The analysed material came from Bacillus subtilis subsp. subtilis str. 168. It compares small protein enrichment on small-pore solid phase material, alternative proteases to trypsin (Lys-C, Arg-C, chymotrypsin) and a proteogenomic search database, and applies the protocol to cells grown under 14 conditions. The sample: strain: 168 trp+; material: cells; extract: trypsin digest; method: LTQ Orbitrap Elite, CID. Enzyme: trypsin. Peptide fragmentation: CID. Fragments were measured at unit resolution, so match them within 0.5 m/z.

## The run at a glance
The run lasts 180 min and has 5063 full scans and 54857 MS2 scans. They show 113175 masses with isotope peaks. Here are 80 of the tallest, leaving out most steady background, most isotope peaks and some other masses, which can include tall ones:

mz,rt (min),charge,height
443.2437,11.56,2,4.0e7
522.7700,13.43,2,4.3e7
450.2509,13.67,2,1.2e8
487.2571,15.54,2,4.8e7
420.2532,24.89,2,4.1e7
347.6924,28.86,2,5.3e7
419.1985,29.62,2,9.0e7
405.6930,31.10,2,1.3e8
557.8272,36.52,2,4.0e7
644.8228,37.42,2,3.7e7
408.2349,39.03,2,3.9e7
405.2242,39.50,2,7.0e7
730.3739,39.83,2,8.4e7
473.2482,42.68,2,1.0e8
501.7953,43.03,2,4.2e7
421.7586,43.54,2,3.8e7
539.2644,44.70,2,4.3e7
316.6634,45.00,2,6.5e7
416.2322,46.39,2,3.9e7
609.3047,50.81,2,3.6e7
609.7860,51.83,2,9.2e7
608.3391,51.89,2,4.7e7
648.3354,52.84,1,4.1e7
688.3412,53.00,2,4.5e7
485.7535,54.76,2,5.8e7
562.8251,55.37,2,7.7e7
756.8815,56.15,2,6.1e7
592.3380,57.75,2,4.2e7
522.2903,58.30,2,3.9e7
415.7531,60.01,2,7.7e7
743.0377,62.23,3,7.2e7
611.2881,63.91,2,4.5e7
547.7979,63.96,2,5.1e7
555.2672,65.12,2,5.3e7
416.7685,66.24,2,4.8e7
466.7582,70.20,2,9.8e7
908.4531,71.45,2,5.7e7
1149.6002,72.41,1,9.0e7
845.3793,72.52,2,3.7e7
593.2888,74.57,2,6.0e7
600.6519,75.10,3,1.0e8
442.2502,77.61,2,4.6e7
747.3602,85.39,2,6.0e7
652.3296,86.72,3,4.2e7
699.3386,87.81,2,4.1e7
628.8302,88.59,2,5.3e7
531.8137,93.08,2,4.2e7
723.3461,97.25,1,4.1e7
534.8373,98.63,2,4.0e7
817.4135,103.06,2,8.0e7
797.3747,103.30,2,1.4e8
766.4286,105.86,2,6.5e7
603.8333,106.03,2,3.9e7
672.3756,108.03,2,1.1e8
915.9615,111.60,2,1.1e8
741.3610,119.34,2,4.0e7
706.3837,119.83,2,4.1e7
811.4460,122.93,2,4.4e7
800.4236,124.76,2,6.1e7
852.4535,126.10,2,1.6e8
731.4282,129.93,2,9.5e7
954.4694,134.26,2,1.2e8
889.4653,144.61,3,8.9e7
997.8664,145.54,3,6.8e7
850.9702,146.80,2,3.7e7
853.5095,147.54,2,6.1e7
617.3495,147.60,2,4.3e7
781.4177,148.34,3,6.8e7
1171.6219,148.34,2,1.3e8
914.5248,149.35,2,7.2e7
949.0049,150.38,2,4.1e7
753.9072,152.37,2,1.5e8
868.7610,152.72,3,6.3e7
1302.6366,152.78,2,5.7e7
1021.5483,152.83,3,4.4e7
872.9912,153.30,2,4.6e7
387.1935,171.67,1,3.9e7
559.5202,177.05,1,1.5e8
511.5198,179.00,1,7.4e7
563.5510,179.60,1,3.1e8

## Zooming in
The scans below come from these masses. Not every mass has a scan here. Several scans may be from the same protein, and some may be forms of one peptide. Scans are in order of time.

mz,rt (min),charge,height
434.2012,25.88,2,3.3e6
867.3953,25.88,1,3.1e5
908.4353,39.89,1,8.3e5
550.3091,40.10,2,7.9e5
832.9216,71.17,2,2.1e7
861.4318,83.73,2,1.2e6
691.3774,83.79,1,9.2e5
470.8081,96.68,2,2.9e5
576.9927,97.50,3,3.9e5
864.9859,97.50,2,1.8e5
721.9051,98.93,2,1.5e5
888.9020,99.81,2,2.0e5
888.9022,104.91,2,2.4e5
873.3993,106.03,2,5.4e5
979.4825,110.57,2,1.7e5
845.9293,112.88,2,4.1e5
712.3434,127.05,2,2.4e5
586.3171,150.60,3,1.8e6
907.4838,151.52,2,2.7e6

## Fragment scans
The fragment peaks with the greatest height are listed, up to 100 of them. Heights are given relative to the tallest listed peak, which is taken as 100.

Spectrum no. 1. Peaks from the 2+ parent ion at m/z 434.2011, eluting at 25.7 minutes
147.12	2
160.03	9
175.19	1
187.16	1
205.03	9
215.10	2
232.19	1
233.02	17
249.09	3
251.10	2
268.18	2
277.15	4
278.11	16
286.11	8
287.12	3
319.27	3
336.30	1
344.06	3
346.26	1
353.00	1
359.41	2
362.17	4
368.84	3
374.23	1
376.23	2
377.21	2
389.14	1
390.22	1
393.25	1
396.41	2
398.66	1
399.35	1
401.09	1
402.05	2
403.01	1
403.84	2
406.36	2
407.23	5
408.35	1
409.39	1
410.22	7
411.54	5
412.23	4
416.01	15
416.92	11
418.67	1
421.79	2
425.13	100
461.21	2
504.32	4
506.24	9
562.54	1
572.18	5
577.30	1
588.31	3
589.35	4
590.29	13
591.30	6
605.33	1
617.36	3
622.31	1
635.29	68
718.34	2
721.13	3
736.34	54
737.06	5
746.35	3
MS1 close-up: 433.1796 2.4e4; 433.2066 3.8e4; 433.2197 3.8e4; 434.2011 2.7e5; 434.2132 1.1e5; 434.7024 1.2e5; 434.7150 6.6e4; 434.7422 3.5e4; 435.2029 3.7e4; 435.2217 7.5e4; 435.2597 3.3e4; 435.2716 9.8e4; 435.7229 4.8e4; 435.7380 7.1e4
Ion assignments: 278.11 -> y(2) +MK, 407.23 -> y(3) +E, 506.24 -> y(4) +V, 635.29 -> y(5) +E, 736.34 -> y(6) +T, 233.02 -> b(2) +MT, 362.17 -> b(3) +E, 461.21 -> b(4) +V, 590.29 -> b(5) +E, 721.13 -> b(6) +M, 617.36 -> y(5)-H2O, 215.10 -> b(2)-H2O, 344.06 -> b(3)-H2O, 572.18 -> b(5)-H2O, 205.03 -> a(2), 425.13 -> precursor-H2O++, 408.35 -> y(3) isotope, 591.30 -> b(5) isotope
Shortlist: {"MTEVEMK": "99%"}
Source protein: Putative nitrogen fixation protein YutI (yutI, O32119)

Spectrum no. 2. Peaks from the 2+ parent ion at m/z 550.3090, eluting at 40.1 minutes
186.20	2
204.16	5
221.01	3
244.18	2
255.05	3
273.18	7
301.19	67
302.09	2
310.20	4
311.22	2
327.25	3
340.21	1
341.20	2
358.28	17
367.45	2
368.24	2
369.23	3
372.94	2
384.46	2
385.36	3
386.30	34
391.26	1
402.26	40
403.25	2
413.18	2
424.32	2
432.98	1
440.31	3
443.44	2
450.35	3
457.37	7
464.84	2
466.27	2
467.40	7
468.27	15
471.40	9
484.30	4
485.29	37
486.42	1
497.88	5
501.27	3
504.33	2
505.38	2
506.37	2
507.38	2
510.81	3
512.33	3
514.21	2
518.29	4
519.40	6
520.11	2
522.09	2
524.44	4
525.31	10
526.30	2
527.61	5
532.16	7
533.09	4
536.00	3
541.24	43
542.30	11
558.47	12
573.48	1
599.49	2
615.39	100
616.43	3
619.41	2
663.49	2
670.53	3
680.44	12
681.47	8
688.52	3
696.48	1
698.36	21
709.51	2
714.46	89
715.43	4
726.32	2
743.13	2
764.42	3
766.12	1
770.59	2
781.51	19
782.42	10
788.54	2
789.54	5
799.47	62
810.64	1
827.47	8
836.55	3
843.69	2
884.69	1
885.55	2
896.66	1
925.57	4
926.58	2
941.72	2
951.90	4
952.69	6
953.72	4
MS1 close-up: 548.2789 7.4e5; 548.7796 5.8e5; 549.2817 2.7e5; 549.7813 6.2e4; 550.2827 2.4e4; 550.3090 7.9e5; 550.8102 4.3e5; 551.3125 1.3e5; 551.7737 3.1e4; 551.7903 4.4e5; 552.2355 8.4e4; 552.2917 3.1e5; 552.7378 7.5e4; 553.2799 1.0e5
Ion assignments: 204.16 -> y(2) +GK, 301.19 -> y(3) +P, 402.26 -> y(4) +T, 501.27 -> y(5) +V, 558.47 -> y(6) +G, 615.39 -> y(7) +G, 714.46 -> y(8) +V, 827.47 -> y(9) +I, 471.40 -> y(10)++ +N, 273.18 -> b(3) +GTN, 386.30 -> b(4) +I, 485.29 -> b(5) +V, 599.49 -> b(7) +GG, 698.36 -> b(8) +V, 799.47 -> b(9) +T, 186.20 -> y(2)-H2O, 484.30 -> y(5)-NH3, 255.05 -> b(3)-H2O, 369.23 -> b(4)-NH3, 468.27 -> b(5)-NH3, 525.31 -> b(6)-NH3, 680.44 -> b(8)-H2O, 781.51 -> b(9)-H2O, 358.28 -> a(4), 457.37 -> a(5), 925.57 -> a(11), 541.24 -> precursor-H2O++, 403.25 -> y(4) isotope, 486.42 -> b(5) isotope, 526.30 -> b(6)-NH3 isotope, 616.43 -> y(7) isotope, 715.43 -> y(8) isotope
Shortlist: {"GTNIVGGVTPGK": "99%"}
Source protein: Succinate--CoA ligase [ADP-forming] subunit alpha (sucD, P80865)

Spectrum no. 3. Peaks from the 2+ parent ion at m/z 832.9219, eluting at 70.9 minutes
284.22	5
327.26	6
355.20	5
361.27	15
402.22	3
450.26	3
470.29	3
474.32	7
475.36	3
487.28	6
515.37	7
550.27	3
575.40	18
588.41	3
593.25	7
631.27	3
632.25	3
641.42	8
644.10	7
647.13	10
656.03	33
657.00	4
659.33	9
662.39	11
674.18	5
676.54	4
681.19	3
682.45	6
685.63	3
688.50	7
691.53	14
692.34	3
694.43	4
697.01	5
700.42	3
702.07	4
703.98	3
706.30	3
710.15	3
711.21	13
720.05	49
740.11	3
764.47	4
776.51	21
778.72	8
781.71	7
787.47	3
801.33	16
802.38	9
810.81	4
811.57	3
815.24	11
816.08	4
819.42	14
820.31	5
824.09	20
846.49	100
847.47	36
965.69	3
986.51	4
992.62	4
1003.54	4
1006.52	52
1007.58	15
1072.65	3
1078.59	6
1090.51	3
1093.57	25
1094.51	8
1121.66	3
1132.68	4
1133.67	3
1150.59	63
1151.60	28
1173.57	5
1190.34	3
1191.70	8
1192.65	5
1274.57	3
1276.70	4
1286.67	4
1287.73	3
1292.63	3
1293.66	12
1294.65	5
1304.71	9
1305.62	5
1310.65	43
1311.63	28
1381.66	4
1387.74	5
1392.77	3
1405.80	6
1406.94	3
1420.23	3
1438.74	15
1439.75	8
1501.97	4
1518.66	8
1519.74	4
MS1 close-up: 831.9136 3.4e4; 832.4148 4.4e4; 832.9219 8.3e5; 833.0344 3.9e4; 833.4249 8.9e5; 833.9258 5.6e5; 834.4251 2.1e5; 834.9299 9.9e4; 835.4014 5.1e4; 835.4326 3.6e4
Ion assignments: 361.27 -> y(3) +TLK, 474.32 -> y(4) +I, 575.40 -> y(5) +T, 662.39 -> y(6) +S, 846.49 -> y(8) +PS, 1006.52 -> y(9) +C[+57.0215], 1093.57 -> y(10) +S, 1150.59 -> y(11) +G, 1310.65 -> y(12) +C[+57.0215], 656.03 -> y(12)++, 1381.66 -> y(13) +A, 691.53 -> y(13)++, 1438.74 -> y(14) +G, 720.05 -> y(14)++, 776.51 -> y(15)++ +L, 284.22 -> b(3) +LLG, 355.20 -> b(4) +A, 515.37 -> b(5) +C[+57.0215], 659.33 -> b(7) +GS, 819.42 -> b(8) +C[+57.0215], 1003.54 -> b(10) +PS, 1090.51 -> b(11) +S, 1191.70 -> b(12) +T, 1304.71 -> b(13) +I, 1405.80 -> b(14) +T, 1518.66 -> b(15) +L, 1292.63 -> y(12)-H2O, 1293.66 -> y(12)-NH3, 641.42 -> b(7)-H2O, 801.33 -> b(8)-H2O, 1173.57 -> b(12)-H2O, 1286.67 -> b(13)-H2O, 1387.74 -> b(14)-H2O, 327.26 -> a(4), 487.28 -> a(5), 631.27 -> a(7), 824.09 -> precursor-H2O++, 475.36 -> y(4) isotope, 802.38 -> b(8)-H2O isotope, 820.31 -> b(8) isotope, 847.47 -> y(8) isotope, 1007.58 -> y(9) isotope, 1094.51 -> y(10) isotope, 1151.60 -> y(11) isotope, 1192.65 -> b(12) isotope, 1287.73 -> b(13)-H2O isotope, 1294.65 -> y(12)-NH3 isotope, 1305.62 -> b(13) isotope, 1311.63 -> y(12) isotope, 1406.94 -> b(14) isotope, 1439.75 -> y(14) isotope, 1519.74 -> b(15) isotope
Shortlist: {"LLGAC[+57.0215]GSC[+57.0215]PSSTITLK": "99%"}
Source protein: Putative nitrogen fixation protein YutI (yutI, O32119)

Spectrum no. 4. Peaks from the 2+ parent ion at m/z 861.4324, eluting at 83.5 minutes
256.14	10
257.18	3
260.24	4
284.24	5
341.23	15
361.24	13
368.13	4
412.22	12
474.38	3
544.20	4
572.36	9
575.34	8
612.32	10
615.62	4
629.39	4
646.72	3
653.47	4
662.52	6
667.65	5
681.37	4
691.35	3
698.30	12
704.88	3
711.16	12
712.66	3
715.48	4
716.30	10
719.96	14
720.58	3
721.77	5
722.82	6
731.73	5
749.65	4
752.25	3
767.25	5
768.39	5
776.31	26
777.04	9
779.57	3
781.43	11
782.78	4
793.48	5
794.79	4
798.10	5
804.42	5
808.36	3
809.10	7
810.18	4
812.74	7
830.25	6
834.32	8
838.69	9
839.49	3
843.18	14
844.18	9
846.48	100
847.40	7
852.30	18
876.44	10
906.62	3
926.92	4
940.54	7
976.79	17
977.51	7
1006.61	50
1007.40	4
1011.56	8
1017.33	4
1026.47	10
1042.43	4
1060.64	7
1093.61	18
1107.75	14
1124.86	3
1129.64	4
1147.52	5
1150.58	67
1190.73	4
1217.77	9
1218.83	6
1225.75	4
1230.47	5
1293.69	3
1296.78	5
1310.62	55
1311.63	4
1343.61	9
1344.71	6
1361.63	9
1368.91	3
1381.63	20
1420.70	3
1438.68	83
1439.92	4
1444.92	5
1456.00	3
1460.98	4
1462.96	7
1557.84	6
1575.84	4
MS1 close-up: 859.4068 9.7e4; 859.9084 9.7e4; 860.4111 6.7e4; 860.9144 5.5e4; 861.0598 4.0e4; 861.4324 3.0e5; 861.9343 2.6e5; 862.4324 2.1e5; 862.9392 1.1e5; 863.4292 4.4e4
Compared with scan 3, this peptide measures about 57.02 Da heavier. The peaks in common include scan 3's y(10), y(11), y(12), y(13), y(13)++, y(14), y(14)++ and y(15)++. Moved by the same mass: that scan's b(3) to 341.23, b(4) to 412.22, b(5) to 572.36, b(7) to 716.30, b(8) to 876.44.
Ion assignments: 260.24 -> y(2) +LK, 361.24 -> y(3) +T, 474.38 -> y(4) +I, 575.34 -> y(5) +T, 662.52 -> y(6) +S, 846.48 -> y(8) +PS, 1006.61 -> y(9) +C[+57.0215], 1093.61 -> y(10) +S, 1150.58 -> y(11) +G, 1310.62 -> y(12) +C[+57.0215], 1381.63 -> y(13) +A, 691.35 -> y(13)++, 1438.68 -> y(14) +G, 719.96 -> y(14)++, 776.31 -> y(15)++ +L, 284.24 -> b(2) +[+57.0215]-LL, 341.23 -> b(3) +G, 412.22 -> b(4) +A, 572.36 -> b(5) +C[+57.0215], 629.39 -> b(6) +G, 716.30 -> b(7) +S, 876.44 -> b(8) +C[+57.0215], 1147.52 -> b(11) +PSS, 1361.63 -> b(13) +TI, 1575.84 -> b(15) +TL, 1293.69 -> y(12)-NH3, 1420.70 -> y(14)-H2O, 612.32 -> b(6)-NH3, 698.30 -> b(7)-H2O, 1042.43 -> b(10)-H2O, 1230.47 -> b(12)-H2O, 1343.61 -> b(13)-H2O, 1557.84 -> b(15)-H2O, 256.14 -> a(2), 544.20 -> a(5), 852.30 -> precursor-H2O++, 847.40 -> y(8) isotope, 1311.63 -> y(12) isotope, 1344.71 -> b(13)-H2O isotope
Shortlist: {"[+57.0215]-LLGAC[+57.0215]GSC[+57.0215]PSSTITLK": "55%"}
Source protein: Putative nitrogen fixation protein YutI (yutI, O32119), if the peptide is right

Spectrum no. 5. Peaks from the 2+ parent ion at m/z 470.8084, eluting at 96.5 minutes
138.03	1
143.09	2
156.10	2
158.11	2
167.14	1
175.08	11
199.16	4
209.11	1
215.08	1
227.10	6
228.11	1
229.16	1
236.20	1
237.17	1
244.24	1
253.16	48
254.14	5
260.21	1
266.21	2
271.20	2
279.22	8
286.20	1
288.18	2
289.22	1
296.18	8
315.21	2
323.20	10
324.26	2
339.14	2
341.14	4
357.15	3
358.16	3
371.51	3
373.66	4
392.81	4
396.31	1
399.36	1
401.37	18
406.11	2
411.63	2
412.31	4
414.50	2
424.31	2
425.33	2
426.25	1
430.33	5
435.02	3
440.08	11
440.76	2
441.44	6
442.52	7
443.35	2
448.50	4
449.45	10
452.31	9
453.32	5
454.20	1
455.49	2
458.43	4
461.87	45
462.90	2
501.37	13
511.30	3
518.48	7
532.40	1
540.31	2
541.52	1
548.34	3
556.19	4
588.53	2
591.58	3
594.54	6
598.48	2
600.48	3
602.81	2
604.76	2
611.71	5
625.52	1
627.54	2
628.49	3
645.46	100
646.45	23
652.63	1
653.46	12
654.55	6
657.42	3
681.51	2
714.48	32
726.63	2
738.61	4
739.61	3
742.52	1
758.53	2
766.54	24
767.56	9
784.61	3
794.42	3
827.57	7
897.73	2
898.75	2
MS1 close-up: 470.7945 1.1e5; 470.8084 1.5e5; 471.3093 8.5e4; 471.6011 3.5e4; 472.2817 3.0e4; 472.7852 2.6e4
Ion assignments: nothing assigned
Shortlist: no peptide assigned

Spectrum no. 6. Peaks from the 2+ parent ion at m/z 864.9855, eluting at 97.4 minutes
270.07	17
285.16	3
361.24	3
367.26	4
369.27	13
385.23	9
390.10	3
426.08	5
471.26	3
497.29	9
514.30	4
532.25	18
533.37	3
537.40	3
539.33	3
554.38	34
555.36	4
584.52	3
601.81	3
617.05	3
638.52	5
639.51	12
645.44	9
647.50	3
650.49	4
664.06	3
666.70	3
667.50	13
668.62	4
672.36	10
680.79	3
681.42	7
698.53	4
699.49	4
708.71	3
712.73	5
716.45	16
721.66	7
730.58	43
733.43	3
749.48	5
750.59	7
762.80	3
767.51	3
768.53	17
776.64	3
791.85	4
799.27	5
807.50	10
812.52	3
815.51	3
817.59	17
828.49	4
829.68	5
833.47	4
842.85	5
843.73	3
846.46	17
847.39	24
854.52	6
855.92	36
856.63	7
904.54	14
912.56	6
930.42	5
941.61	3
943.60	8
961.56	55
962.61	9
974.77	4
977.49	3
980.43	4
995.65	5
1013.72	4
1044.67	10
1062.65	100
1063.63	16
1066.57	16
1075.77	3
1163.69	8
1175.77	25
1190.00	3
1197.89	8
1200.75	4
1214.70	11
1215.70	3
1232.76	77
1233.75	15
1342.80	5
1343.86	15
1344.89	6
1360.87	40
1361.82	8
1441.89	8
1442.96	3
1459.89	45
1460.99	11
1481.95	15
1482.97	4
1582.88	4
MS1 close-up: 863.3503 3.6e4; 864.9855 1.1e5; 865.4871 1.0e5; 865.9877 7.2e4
Ion assignments: 385.23 -> y(3) +HTK, 645.44 -> y(5) +LF, 716.45 -> y(6) +A, 817.59 -> y(7) +T, 904.54 -> y(8) +S, 961.56 -> y(9) +G, 1062.65 -> y(10) +T, 1175.77 -> y(11) +I, 1232.76 -> y(12) +G, 617.05 -> y(12)++, 1360.87 -> y(13) +Q, 1459.89 -> y(14) +V, 730.58 -> y(14)++, 369.27 -> b(3) +[+57.0215]-VIV, 497.29 -> b(4) +Q, 554.38 -> b(5) +G, 667.50 -> b(6) +I, 768.53 -> b(7) +T, 912.56 -> b(9) +GS, 1013.72 -> b(10) +T, 1197.89 -> b(12) +AL, 1481.95 -> b(14) +FH, 1582.88 -> b(15) +T, 367.26 -> y(3)-H2O, 514.30 -> y(4)-H2O, 698.53 -> y(6)-H2O, 699.49 -> y(6)-NH3, 943.60 -> y(9)-H2O, 1044.67 -> y(10)-H2O, 1214.70 -> y(12)-H2O, 1342.80 -> y(13)-H2O, 1343.86 -> y(13)-NH3, 1441.89 -> y(14)-H2O, 537.40 -> b(5)-NH3, 650.49 -> b(6)-NH3, 750.59 -> b(7)-H2O, 807.50 -> b(8)-H2O, 995.65 -> b(10)-H2O, 1066.57 -> b(11)-H2O, 639.51 -> a(6), 532.25 -> y(4) or y(10)++, 855.92 -> precursor-H2O++, 555.36 -> b(5) isotope, 668.62 -> b(6) isotope, 962.61 -> y(9) isotope, 1063.63 -> y(10) isotope, 1233.75 -> y(12) isotope, 1361.82 -> y(13) isotope, 1442.96 -> y(14)-H2O isotope, 1460.99 -> y(14) isotope, 1482.97 -> b(14) isotope
Shortlist: {"[+57.0215]-VIVQGITGSTALFHTK": "55%"}
Source protein: Succinate--CoA ligase [ADP-forming] subunit alpha (sucD, P80865), if the peptide is right

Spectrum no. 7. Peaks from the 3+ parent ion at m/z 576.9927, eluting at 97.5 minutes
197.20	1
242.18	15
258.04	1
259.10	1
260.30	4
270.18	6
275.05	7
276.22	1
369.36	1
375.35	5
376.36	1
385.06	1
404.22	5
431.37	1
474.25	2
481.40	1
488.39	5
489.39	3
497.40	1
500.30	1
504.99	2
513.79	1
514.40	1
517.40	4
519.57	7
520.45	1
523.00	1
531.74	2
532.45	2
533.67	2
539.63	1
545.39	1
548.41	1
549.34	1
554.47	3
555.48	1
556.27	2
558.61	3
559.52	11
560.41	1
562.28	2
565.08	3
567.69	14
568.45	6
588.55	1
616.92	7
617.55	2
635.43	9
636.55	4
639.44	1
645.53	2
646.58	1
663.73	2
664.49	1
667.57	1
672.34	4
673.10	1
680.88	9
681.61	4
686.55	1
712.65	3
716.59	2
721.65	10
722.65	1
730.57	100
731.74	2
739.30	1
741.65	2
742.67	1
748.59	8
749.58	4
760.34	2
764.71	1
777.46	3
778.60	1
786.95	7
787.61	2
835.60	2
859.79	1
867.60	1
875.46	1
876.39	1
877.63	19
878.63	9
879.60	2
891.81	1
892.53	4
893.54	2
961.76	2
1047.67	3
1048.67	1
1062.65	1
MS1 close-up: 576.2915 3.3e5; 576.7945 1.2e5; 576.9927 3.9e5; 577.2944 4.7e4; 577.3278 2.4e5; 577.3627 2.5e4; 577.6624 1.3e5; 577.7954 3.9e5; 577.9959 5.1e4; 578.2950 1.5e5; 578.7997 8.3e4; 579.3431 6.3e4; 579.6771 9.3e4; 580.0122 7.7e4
Ion assignments: 531.74 -> y(10)++, 616.92 -> y(12)++ +GI, 680.88 -> y(13)++ +Q, 730.57 -> y(14)++ +V, 786.95 -> y(15)++ +I, 270.18 -> b(2) +[+57.0215]-VI, 554.47 -> b(5) +VQG, 741.65 -> b(14)++, 721.65 -> y(14)-H2O++, 404.22 -> b(8)-H2O++, 242.18 -> a(2), 555.48 -> b(5) isotope
Shortlist: {"[+57.0215]-VIVQGITGSTALFHTK": "85%"}
Source protein: Succinate--CoA ligase [ADP-forming] subunit alpha (sucD, P80865)

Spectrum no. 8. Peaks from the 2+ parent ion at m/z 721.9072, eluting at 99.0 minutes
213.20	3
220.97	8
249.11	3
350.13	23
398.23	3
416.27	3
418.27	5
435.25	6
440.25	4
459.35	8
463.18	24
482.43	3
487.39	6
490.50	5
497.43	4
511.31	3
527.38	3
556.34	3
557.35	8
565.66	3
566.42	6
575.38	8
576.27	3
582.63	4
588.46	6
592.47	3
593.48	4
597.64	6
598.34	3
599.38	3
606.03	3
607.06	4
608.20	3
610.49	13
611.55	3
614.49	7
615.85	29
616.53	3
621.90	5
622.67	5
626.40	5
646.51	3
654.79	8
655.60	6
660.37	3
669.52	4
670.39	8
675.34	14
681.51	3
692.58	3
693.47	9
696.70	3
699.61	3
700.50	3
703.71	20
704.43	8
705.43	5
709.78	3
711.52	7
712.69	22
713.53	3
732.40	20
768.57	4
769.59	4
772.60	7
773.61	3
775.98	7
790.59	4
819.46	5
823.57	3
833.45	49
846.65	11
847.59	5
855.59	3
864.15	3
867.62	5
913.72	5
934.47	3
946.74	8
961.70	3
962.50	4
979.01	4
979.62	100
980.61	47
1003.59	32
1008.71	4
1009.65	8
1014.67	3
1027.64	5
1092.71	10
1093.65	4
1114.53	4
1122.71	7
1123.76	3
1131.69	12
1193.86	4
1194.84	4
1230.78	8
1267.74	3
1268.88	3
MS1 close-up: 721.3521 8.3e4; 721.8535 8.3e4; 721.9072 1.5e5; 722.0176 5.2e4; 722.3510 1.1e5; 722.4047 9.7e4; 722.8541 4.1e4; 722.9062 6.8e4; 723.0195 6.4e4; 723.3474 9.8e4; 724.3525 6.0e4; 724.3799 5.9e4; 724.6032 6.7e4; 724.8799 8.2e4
Ion assignments: 416.27 -> y(3) +LFH, 487.39 -> y(4) +A, 588.46 -> y(5) +T, 675.34 -> y(6) +S, 732.40 -> y(7) +G, 833.45 -> y(8) +T, 1003.59 -> y(10) +GI, 1131.69 -> y(11) +Q, 1230.78 -> y(12) +V, 615.85 -> y(12)++, 213.20 -> b(2) +VI, 497.43 -> b(5) +VQG, 610.49 -> b(6) +I, 711.52 -> b(7) +T, 768.57 -> b(8) +G, 855.59 -> b(9) +S, 1027.64 -> b(11) +TA, 592.47 -> b(6)-H2O, 593.48 -> b(6)-NH3, 693.47 -> b(7)-H2O, 1009.65 -> b(11)-H2O, 1122.71 -> b(12)-H2O, 712.69 -> precursor-H2O++, 611.55 -> b(6) isotope
Shortlist: {"VIVQGITGSTALFH": "99%"}
Source protein: Succinate--CoA ligase [ADP-forming] subunit alpha (sucD, P80865)

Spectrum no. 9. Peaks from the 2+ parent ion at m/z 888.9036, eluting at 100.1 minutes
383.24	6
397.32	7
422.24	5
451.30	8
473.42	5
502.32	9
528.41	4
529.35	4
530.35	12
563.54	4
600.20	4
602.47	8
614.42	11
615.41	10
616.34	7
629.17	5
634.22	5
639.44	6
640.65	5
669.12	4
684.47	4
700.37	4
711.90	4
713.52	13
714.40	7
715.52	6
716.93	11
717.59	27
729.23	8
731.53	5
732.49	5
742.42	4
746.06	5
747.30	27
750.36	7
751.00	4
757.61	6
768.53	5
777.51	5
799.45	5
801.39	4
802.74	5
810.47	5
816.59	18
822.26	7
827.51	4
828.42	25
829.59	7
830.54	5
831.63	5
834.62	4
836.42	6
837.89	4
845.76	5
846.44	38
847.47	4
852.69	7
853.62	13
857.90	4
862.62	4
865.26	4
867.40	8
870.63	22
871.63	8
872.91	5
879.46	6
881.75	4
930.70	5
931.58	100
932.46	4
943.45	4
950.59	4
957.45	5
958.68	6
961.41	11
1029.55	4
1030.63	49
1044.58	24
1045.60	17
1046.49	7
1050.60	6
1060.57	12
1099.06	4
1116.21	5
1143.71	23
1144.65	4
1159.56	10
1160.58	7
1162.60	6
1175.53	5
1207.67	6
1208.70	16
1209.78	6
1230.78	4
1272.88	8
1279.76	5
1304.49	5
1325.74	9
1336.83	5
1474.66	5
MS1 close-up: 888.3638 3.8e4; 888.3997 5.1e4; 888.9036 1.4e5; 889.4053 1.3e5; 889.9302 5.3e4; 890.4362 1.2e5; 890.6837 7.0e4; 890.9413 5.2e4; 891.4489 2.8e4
Ion assignments: nothing assigned
Shortlist: unassigned

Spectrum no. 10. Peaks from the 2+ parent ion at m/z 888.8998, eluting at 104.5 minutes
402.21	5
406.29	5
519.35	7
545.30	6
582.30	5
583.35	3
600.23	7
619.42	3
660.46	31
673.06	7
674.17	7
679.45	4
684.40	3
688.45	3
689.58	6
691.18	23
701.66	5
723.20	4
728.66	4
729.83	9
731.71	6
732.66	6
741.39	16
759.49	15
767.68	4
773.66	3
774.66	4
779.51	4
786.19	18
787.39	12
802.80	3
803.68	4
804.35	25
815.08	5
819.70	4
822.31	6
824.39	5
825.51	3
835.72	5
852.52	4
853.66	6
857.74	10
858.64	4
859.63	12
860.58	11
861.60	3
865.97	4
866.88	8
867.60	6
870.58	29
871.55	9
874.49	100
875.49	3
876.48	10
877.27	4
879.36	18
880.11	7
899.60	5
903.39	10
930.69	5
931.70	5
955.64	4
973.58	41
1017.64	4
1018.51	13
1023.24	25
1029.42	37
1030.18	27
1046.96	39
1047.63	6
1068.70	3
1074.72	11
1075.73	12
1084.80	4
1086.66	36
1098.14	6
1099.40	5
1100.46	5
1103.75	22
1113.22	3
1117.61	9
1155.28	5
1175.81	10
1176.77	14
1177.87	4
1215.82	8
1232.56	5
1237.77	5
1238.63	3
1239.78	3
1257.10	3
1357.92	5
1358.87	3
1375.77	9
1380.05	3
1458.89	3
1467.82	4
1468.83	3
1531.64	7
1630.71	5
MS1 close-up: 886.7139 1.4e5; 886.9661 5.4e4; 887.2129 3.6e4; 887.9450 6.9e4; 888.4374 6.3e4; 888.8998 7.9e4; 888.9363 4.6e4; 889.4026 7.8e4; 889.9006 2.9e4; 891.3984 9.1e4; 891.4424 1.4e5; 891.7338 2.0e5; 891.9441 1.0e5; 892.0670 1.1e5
Ion assignments: 545.30 -> y(5), 660.46 -> y(6) +D, 759.49 -> y(7) +V, 874.49 -> y(8) +D, 973.58 -> y(9) +V, 1086.66 -> y(10) +L, 1215.82 -> y(11) +E, 1375.77 -> y(12) +C[+57.0215], 402.21 -> b(4), 691.18 -> b(6) +C[+57.0215]E, 804.35 -> b(7) +L, 903.39 -> b(8) +V, 1018.51 -> b(9) +D, 1117.61 -> b(10) +V, 1232.56 -> b(11) +D, 1531.64 -> b(14) +EGI, 1630.71 -> b(15) +V, 741.39 -> y(7)-H2O, 955.64 -> y(9)-H2O, 1068.70 -> y(10)-H2O, 786.19 -> b(7)-H2O, 1099.40 -> b(10)-H2O
Shortlist: {"[+57.0215]-DGGDC[+57.0215]ELVDVDEGIVK": "60%", "DGGD[+57.0215]C[+57.0215]ELVDVDEGIVK": "5%"}
Source protein: Putative nitrogen fixation protein YutI (yutI, O32119), if the peptide is right

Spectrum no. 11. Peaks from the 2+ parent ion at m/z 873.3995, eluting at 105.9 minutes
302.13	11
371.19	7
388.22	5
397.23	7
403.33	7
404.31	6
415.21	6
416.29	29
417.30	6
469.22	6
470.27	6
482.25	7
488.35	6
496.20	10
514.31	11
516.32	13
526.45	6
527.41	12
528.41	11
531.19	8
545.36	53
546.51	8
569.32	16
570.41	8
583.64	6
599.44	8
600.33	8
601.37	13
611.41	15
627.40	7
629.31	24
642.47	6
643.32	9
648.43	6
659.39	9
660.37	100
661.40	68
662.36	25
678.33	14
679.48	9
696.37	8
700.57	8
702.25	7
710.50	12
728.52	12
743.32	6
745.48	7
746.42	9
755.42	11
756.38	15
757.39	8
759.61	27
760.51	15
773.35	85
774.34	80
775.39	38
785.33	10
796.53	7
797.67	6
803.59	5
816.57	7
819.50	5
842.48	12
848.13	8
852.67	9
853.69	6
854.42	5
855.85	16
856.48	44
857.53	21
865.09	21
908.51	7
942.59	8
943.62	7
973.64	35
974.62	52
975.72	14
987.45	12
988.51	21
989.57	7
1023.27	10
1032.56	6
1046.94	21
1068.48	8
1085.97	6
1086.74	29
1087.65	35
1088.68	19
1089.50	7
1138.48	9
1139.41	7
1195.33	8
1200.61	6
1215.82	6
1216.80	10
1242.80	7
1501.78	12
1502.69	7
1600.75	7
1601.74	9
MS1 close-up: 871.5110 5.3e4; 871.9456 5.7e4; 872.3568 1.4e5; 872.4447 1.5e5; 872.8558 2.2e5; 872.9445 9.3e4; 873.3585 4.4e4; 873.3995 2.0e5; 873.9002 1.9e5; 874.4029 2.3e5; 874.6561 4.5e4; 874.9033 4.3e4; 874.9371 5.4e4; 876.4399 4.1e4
Ion assignments: 416.29 -> y(4), 545.36 -> y(5) +E, 759.61 -> y(7) +VD, 973.64 -> y(9) +VD, 1086.74 -> y(10) +L, 1215.82 -> y(11) +E, 371.19 -> b(4), 531.19 -> b(5) +C[+57.0215], 773.35 -> b(7) +EL, 987.45 -> b(9) +VD, 527.41 -> y(5)-H2O, 755.42 -> b(7)-H2O, 854.42 -> b(8)-H2O, 1068.48 -> b(10)-H2O, 745.48 -> a(7), 643.32 -> y(6)-NH3 or b(6)-NH3, 660.37 -> y(6) or b(6), 417.30 -> y(4) isotope, 546.51 -> y(5) isotope, 760.51 -> y(7) isotope
Shortlist: {"[+26.0157]-DGGDC[+57.0215]ELVDVDEGIVK": "85%"}
Source protein: Putative nitrogen fixation protein YutI (yutI, O32119)

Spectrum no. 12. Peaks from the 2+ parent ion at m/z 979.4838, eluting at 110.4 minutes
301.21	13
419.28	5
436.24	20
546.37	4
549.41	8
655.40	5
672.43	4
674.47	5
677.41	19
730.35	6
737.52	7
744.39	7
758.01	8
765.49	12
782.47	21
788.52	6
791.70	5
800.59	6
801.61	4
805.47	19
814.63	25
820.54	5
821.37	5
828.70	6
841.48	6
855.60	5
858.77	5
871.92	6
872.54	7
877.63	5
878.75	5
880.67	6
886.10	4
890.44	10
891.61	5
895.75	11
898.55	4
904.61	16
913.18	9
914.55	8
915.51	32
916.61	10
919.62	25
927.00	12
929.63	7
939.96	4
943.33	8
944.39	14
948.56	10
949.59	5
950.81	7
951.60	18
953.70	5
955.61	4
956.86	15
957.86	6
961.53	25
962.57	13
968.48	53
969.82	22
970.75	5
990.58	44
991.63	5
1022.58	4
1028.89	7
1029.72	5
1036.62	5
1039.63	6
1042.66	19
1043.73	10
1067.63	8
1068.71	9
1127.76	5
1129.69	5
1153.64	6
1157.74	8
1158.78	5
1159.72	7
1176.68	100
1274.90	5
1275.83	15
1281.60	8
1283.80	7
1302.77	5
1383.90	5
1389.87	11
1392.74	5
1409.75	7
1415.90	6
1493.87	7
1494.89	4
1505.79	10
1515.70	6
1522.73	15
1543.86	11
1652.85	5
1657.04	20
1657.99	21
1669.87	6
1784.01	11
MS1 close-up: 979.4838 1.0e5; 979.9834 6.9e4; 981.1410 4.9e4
Ion assignments: 436.24 -> y(3) +FNR, 549.41 -> y(4) +I, 677.41 -> y(5) +Q, 805.47 -> y(6) +Q, 919.62 -> y(7) +N, 990.58 -> y(8) +A, 1176.68 -> y(9) +W, 1275.83 -> y(10) +V, 1389.87 -> y(11) +N, 841.48 -> y(13)++ +EY, 782.47 -> b(6), 968.48 -> b(7) +W, 1039.63 -> b(8) +A, 1153.64 -> b(9) +N, 1281.60 -> b(10) +Q, 1409.75 -> b(11) +Q, 1522.73 -> b(12) +I, 1669.87 -> b(13) +F, 1784.01 -> b(14) +N, 419.28 -> y(3)-NH3, 788.52 -> y(6)-NH3, 765.49 -> b(6)-NH3, 1022.58 -> b(8)-NH3, 1392.74 -> b(11)-NH3, 1505.79 -> b(12)-NH3, 1652.85 -> b(13)-NH3, 655.40 -> a(5), 991.63 -> y(8) isotope
Shortlist: {"LYEYNVWANQQIFNR": "99%"}
Source protein: Protein DinB (dinB, Q02886)

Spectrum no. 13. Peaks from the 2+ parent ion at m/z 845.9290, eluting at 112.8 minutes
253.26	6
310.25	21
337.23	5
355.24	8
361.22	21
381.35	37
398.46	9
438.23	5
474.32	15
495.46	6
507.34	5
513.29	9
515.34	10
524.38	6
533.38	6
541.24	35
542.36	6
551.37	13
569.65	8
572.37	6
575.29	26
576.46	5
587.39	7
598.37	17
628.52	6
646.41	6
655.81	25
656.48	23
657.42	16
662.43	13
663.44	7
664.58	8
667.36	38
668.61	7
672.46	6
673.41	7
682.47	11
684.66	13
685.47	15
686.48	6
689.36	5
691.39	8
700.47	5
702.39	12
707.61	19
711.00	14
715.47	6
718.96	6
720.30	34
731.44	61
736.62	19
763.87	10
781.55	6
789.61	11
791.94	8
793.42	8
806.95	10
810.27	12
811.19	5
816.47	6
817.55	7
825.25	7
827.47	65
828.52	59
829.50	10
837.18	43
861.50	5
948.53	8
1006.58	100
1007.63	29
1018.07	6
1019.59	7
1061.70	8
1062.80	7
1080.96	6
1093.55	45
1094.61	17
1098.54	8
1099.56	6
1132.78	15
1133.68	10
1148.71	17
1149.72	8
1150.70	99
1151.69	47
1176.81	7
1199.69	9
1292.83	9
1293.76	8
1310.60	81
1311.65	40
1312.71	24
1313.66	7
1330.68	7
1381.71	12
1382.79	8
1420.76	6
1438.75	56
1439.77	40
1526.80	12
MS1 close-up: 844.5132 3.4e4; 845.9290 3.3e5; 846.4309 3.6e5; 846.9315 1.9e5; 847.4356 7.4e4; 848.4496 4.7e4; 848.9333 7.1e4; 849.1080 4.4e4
Relative to scan 3, this peptide measures about 26.01 Da heavier. Shared peaks include scan 3's y(10), y(11), y(12), y(12)++, y(13), y(13)++, y(14) and y(14)++. Moved by the same mass: that scan's b(3) to 310.25, b(4) to 381.35, b(5) to 541.24, b(7) to 685.47, b(13) to 1330.68.
Ion assignments: 361.22 -> y(3) +TLK, 474.32 -> y(4) +I, 575.29 -> y(5) +T, 662.43 -> y(6) +S, 1006.58 -> y(9) +C[+57.0215]PS, 1093.55 -> y(10) +S, 1150.70 -> y(11) +G, 1310.60 -> y(12) +C[+57.0215], 655.81 -> y(12)++, 1381.71 -> y(13) +A, 691.39 -> y(13)++, 1438.75 -> y(14) +G, 720.30 -> y(14)++, 253.26 -> b(2) +[+26.0157]-LL, 310.25 -> b(3) +G, 381.35 -> b(4) +A, 541.24 -> b(5) +C[+57.0215], 598.37 -> b(6) +G, 685.47 -> b(7) +S, 1330.68 -> b(13), 731.44 -> y(7)-H2O, 682.47 -> y(13)-H2O++, 1420.76 -> y(14)-H2O, 711.00 -> y(14)-H2O++, 667.36 -> b(7)-H2O, 1098.54 -> b(11)-H2O, 1526.80 -> b(15)-H2O, 513.29 -> a(5), 837.18 -> precursor-H2O++, 542.36 -> b(5) isotope, 576.46 -> y(5) isotope, 663.44 -> y(6) isotope, 686.48 -> b(7) isotope, 1007.63 -> y(9) isotope, 1094.61 -> y(10) isotope, 1099.56 -> b(11)-H2O isotope, 1151.69 -> y(11) isotope, 1311.65 -> y(12) isotope, 1382.79 -> y(13) isotope, 1439.77 -> y(14) isotope
Shortlist: {"[+26.0157]-LLGAC[+57.0215]GSC[+57.0215]PSSTITLK": "85%"}
Source protein: Putative nitrogen fixation protein YutI (yutI, O32119)

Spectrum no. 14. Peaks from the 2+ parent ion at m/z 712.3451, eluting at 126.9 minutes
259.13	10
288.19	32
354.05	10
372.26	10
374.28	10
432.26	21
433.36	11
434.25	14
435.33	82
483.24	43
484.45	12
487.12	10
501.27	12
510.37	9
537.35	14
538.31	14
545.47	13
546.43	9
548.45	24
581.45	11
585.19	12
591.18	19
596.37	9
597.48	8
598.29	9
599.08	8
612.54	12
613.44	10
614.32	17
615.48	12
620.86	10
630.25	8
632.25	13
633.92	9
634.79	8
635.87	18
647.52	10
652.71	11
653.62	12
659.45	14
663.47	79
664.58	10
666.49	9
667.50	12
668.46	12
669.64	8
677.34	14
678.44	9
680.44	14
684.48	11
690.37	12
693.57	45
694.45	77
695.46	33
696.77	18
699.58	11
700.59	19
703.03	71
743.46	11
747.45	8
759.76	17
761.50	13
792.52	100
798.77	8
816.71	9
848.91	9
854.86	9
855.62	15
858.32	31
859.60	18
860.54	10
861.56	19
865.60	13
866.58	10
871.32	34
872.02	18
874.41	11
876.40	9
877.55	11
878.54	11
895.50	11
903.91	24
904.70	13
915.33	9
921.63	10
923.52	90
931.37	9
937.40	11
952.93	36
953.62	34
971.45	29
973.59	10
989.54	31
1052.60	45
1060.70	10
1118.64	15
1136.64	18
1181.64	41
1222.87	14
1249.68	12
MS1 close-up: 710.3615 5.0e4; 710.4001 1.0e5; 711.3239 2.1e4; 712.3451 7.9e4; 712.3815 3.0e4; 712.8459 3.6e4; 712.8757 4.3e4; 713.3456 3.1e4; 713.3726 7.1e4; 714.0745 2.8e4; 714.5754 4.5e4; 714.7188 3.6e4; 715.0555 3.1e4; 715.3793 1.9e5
Ion assignments: 288.19 -> y(2) +LR, 435.33 -> y(3) +F, 548.45 -> y(4) +L, 663.47 -> y(5) +D, 792.52 -> y(6) +E, 923.52 -> y(7) +M, 1052.60 -> y(8) +E, 1181.64 -> y(9) +E, 372.26 -> b(3) +EIE, 501.27 -> b(4) +E, 632.25 -> b(5) +M, 876.40 -> b(7) +ED, 989.54 -> b(8) +L, 1136.64 -> b(9) +F, 1249.68 -> b(10) +L, 483.24 -> b(4)-H2O, 614.32 -> b(5)-H2O, 971.45 -> b(8)-H2O, 664.58 -> y(5) isotope
Shortlist: {"EIEEMEDLFLR": "99%"}
Source protein: Protein DinB (dinB, Q02886)

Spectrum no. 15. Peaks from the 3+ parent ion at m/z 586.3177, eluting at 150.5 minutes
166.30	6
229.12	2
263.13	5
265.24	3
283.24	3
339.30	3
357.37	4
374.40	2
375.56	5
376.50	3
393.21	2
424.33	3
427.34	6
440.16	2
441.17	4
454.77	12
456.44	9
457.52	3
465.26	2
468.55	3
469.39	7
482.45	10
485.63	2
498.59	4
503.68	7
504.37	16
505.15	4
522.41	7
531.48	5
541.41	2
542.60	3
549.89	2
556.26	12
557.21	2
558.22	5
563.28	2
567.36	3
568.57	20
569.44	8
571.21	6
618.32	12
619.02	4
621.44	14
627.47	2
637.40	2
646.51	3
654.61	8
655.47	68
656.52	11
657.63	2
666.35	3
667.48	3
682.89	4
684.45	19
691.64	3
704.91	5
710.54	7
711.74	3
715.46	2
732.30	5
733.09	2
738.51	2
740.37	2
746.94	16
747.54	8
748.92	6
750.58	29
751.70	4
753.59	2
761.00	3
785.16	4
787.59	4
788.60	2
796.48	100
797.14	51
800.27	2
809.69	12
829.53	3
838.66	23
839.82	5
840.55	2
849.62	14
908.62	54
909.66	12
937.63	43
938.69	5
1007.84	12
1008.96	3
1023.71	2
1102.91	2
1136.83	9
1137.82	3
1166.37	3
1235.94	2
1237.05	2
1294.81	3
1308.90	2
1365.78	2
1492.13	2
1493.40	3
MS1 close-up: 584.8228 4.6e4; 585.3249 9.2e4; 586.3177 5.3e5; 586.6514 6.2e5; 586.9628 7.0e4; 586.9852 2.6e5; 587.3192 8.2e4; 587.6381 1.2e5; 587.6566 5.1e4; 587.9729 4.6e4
Ion assignments: 166.30 -> y(1) +F, 265.24 -> y(2) +V, 522.41 -> y(4) +EQ, 621.44 -> y(5) +V, 750.58 -> y(6) +E, 849.62 -> y(7) +V, 1102.91 -> y(10) +PGV, 427.34 -> b(4), 556.26 -> b(5) +E, 655.47 -> b(6) +V, 809.69 -> b(8) +PG, 908.62 -> b(9) +V, 454.77 -> b(9)++, 1007.84 -> b(10) +V, 1136.83 -> b(11) +E, 1235.94 -> b(12) +V, 618.32 -> b(12)++, 746.94 -> b(14)++ +EQ, 796.48 -> b(15)++ +V, 504.37 -> b(10)++ or y(4)-H2O, 557.21 -> b(5) isotope, 656.52 -> b(6) isotope, 751.70 -> y(6) isotope, 909.66 -> b(9) isotope, 1008.96 -> b(10) isotope, 1137.82 -> b(11) isotope
Shortlist: {"ALLEEVPGVVEVEQVF": "99%"}
Source protein: Putative nitrogen fixation protein YutI (yutI, O32119)

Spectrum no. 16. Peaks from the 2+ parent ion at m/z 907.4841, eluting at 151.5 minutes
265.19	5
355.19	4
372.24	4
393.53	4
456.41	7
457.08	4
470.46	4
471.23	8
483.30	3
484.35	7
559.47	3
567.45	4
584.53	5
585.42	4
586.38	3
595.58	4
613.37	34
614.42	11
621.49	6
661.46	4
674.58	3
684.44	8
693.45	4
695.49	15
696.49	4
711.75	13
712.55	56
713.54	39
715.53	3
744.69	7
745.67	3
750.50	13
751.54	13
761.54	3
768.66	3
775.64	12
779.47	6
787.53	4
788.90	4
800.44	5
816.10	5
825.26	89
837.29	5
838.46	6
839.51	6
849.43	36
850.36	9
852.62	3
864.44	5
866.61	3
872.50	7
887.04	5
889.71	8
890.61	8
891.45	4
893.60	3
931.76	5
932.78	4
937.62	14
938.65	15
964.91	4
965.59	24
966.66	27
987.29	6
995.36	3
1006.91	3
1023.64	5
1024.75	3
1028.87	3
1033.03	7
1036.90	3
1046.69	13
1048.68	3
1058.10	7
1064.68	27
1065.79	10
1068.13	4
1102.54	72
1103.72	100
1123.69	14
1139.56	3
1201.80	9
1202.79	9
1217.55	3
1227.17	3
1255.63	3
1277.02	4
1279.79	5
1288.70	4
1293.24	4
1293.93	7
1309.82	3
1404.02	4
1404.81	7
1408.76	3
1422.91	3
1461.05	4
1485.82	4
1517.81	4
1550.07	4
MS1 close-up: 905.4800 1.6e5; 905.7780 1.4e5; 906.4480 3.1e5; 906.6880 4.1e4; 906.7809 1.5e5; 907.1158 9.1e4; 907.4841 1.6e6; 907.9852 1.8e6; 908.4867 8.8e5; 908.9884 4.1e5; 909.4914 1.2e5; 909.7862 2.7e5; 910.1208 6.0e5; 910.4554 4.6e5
Compared with scan 15, this peptide measures about 57.02 Da heavier. The peaks in common include that scan's y(2), y(5), y(6), y(7) and y(10). Moved by the same mass: scan 15's b(4) to 484.35, b(5) to 613.37, b(6) to 712.55, b(8) to 866.61, b(9) to 965.59.
Ion assignments: 265.19 -> y(2) +VF, 621.49 -> y(5) +VEQ, 750.50 -> y(6) +E, 849.43 -> y(7) +V, 1102.54 -> y(10) +PGV, 1201.80 -> y(11) +V, 355.19 -> b(3) +[+57.0215]-ALL, 484.35 -> b(4) +E, 613.37 -> b(5) +E, 712.55 -> b(6) +V, 866.61 -> b(8) +PG, 965.59 -> b(9) +V, 1064.68 -> b(10) +V, 1550.07 -> b(14), 695.49 -> b(6)-NH3, 1046.69 -> b(10)-H2O, 456.41 -> a(4), 684.44 -> a(6), 937.62 -> a(9), 614.42 -> b(5) isotope, 696.49 -> b(6)-NH3 isotope, 850.36 -> y(7) isotope, 1065.79 -> b(10) isotope
Shortlist: {"[+57.0215]-ALLEEVPGVVEVEQVF": "75%"}
Source protein: Putative nitrogen fixation protein YutI (yutI, O32119), if the peptide is right

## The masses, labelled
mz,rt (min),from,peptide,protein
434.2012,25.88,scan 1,MTEVEMK,yutI
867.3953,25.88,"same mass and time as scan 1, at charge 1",MTEVEMK,yutI
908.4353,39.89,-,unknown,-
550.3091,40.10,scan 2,GTNIVGGVTPGK,sucD
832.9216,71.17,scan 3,LLGAC[+57.0215]GSC[+57.0215]PSSTITLK,yutI
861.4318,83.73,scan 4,[+57.0215]-LLGAC[+57.0215]GSC[+57.0215]PSSTITLK (uncertain),"yutI, if the peptide is right"
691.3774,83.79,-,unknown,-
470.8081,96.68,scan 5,unknown,-
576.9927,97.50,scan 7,[+57.0215]-VIVQGITGSTALFHTK,sucD
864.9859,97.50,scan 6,[+57.0215]-VIVQGITGSTALFHTK (uncertain),"sucD, if the peptide is right"
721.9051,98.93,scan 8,VIVQGITGSTALFH,sucD
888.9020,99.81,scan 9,unknown,-
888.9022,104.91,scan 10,[+57.0215]-DGGDC[+57.0215]ELVDVDEGIVK (uncertain),"yutI, if the peptide is right"
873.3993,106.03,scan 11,[+26.0157]-DGGDC[+57.0215]ELVDVDEGIVK,yutI
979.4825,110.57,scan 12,LYEYNVWANQQIFNR,dinB
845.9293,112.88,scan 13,[+26.0157]-LLGAC[+57.0215]GSC[+57.0215]PSSTITLK,yutI
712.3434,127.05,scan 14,EIEEMEDLFLR,dinB
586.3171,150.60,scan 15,ALLEEVPGVVEVEQVF,yutI
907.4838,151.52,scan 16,[+57.0215]-ALLEEVPGVVEVEQVF (uncertain),"yutI, if the peptide is right"

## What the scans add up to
- Scans 1, 3, 11, 13 and 15: 4 peptides of Putative nitrogen fixation protein YutI (yutI, O32119). These scans cover residues 34-40, 57-72, 75-90 and 96-111 of its 111 residues. Scans 4, 10 and 16 may belong here too.
- Scans 2, 7 and 8: 3 peptides of Succinate--CoA ligase [ADP-forming] subunit alpha (sucD, P80865). These scans cover residues 11-26 and 32-43 of its 300 residues. Scan 6 may belong here too.
- Scans 12 and 14: 2 peptides of Protein DinB (dinB, Q02886). These scans cover residues 8-22 and 83-93 of its 172 residues.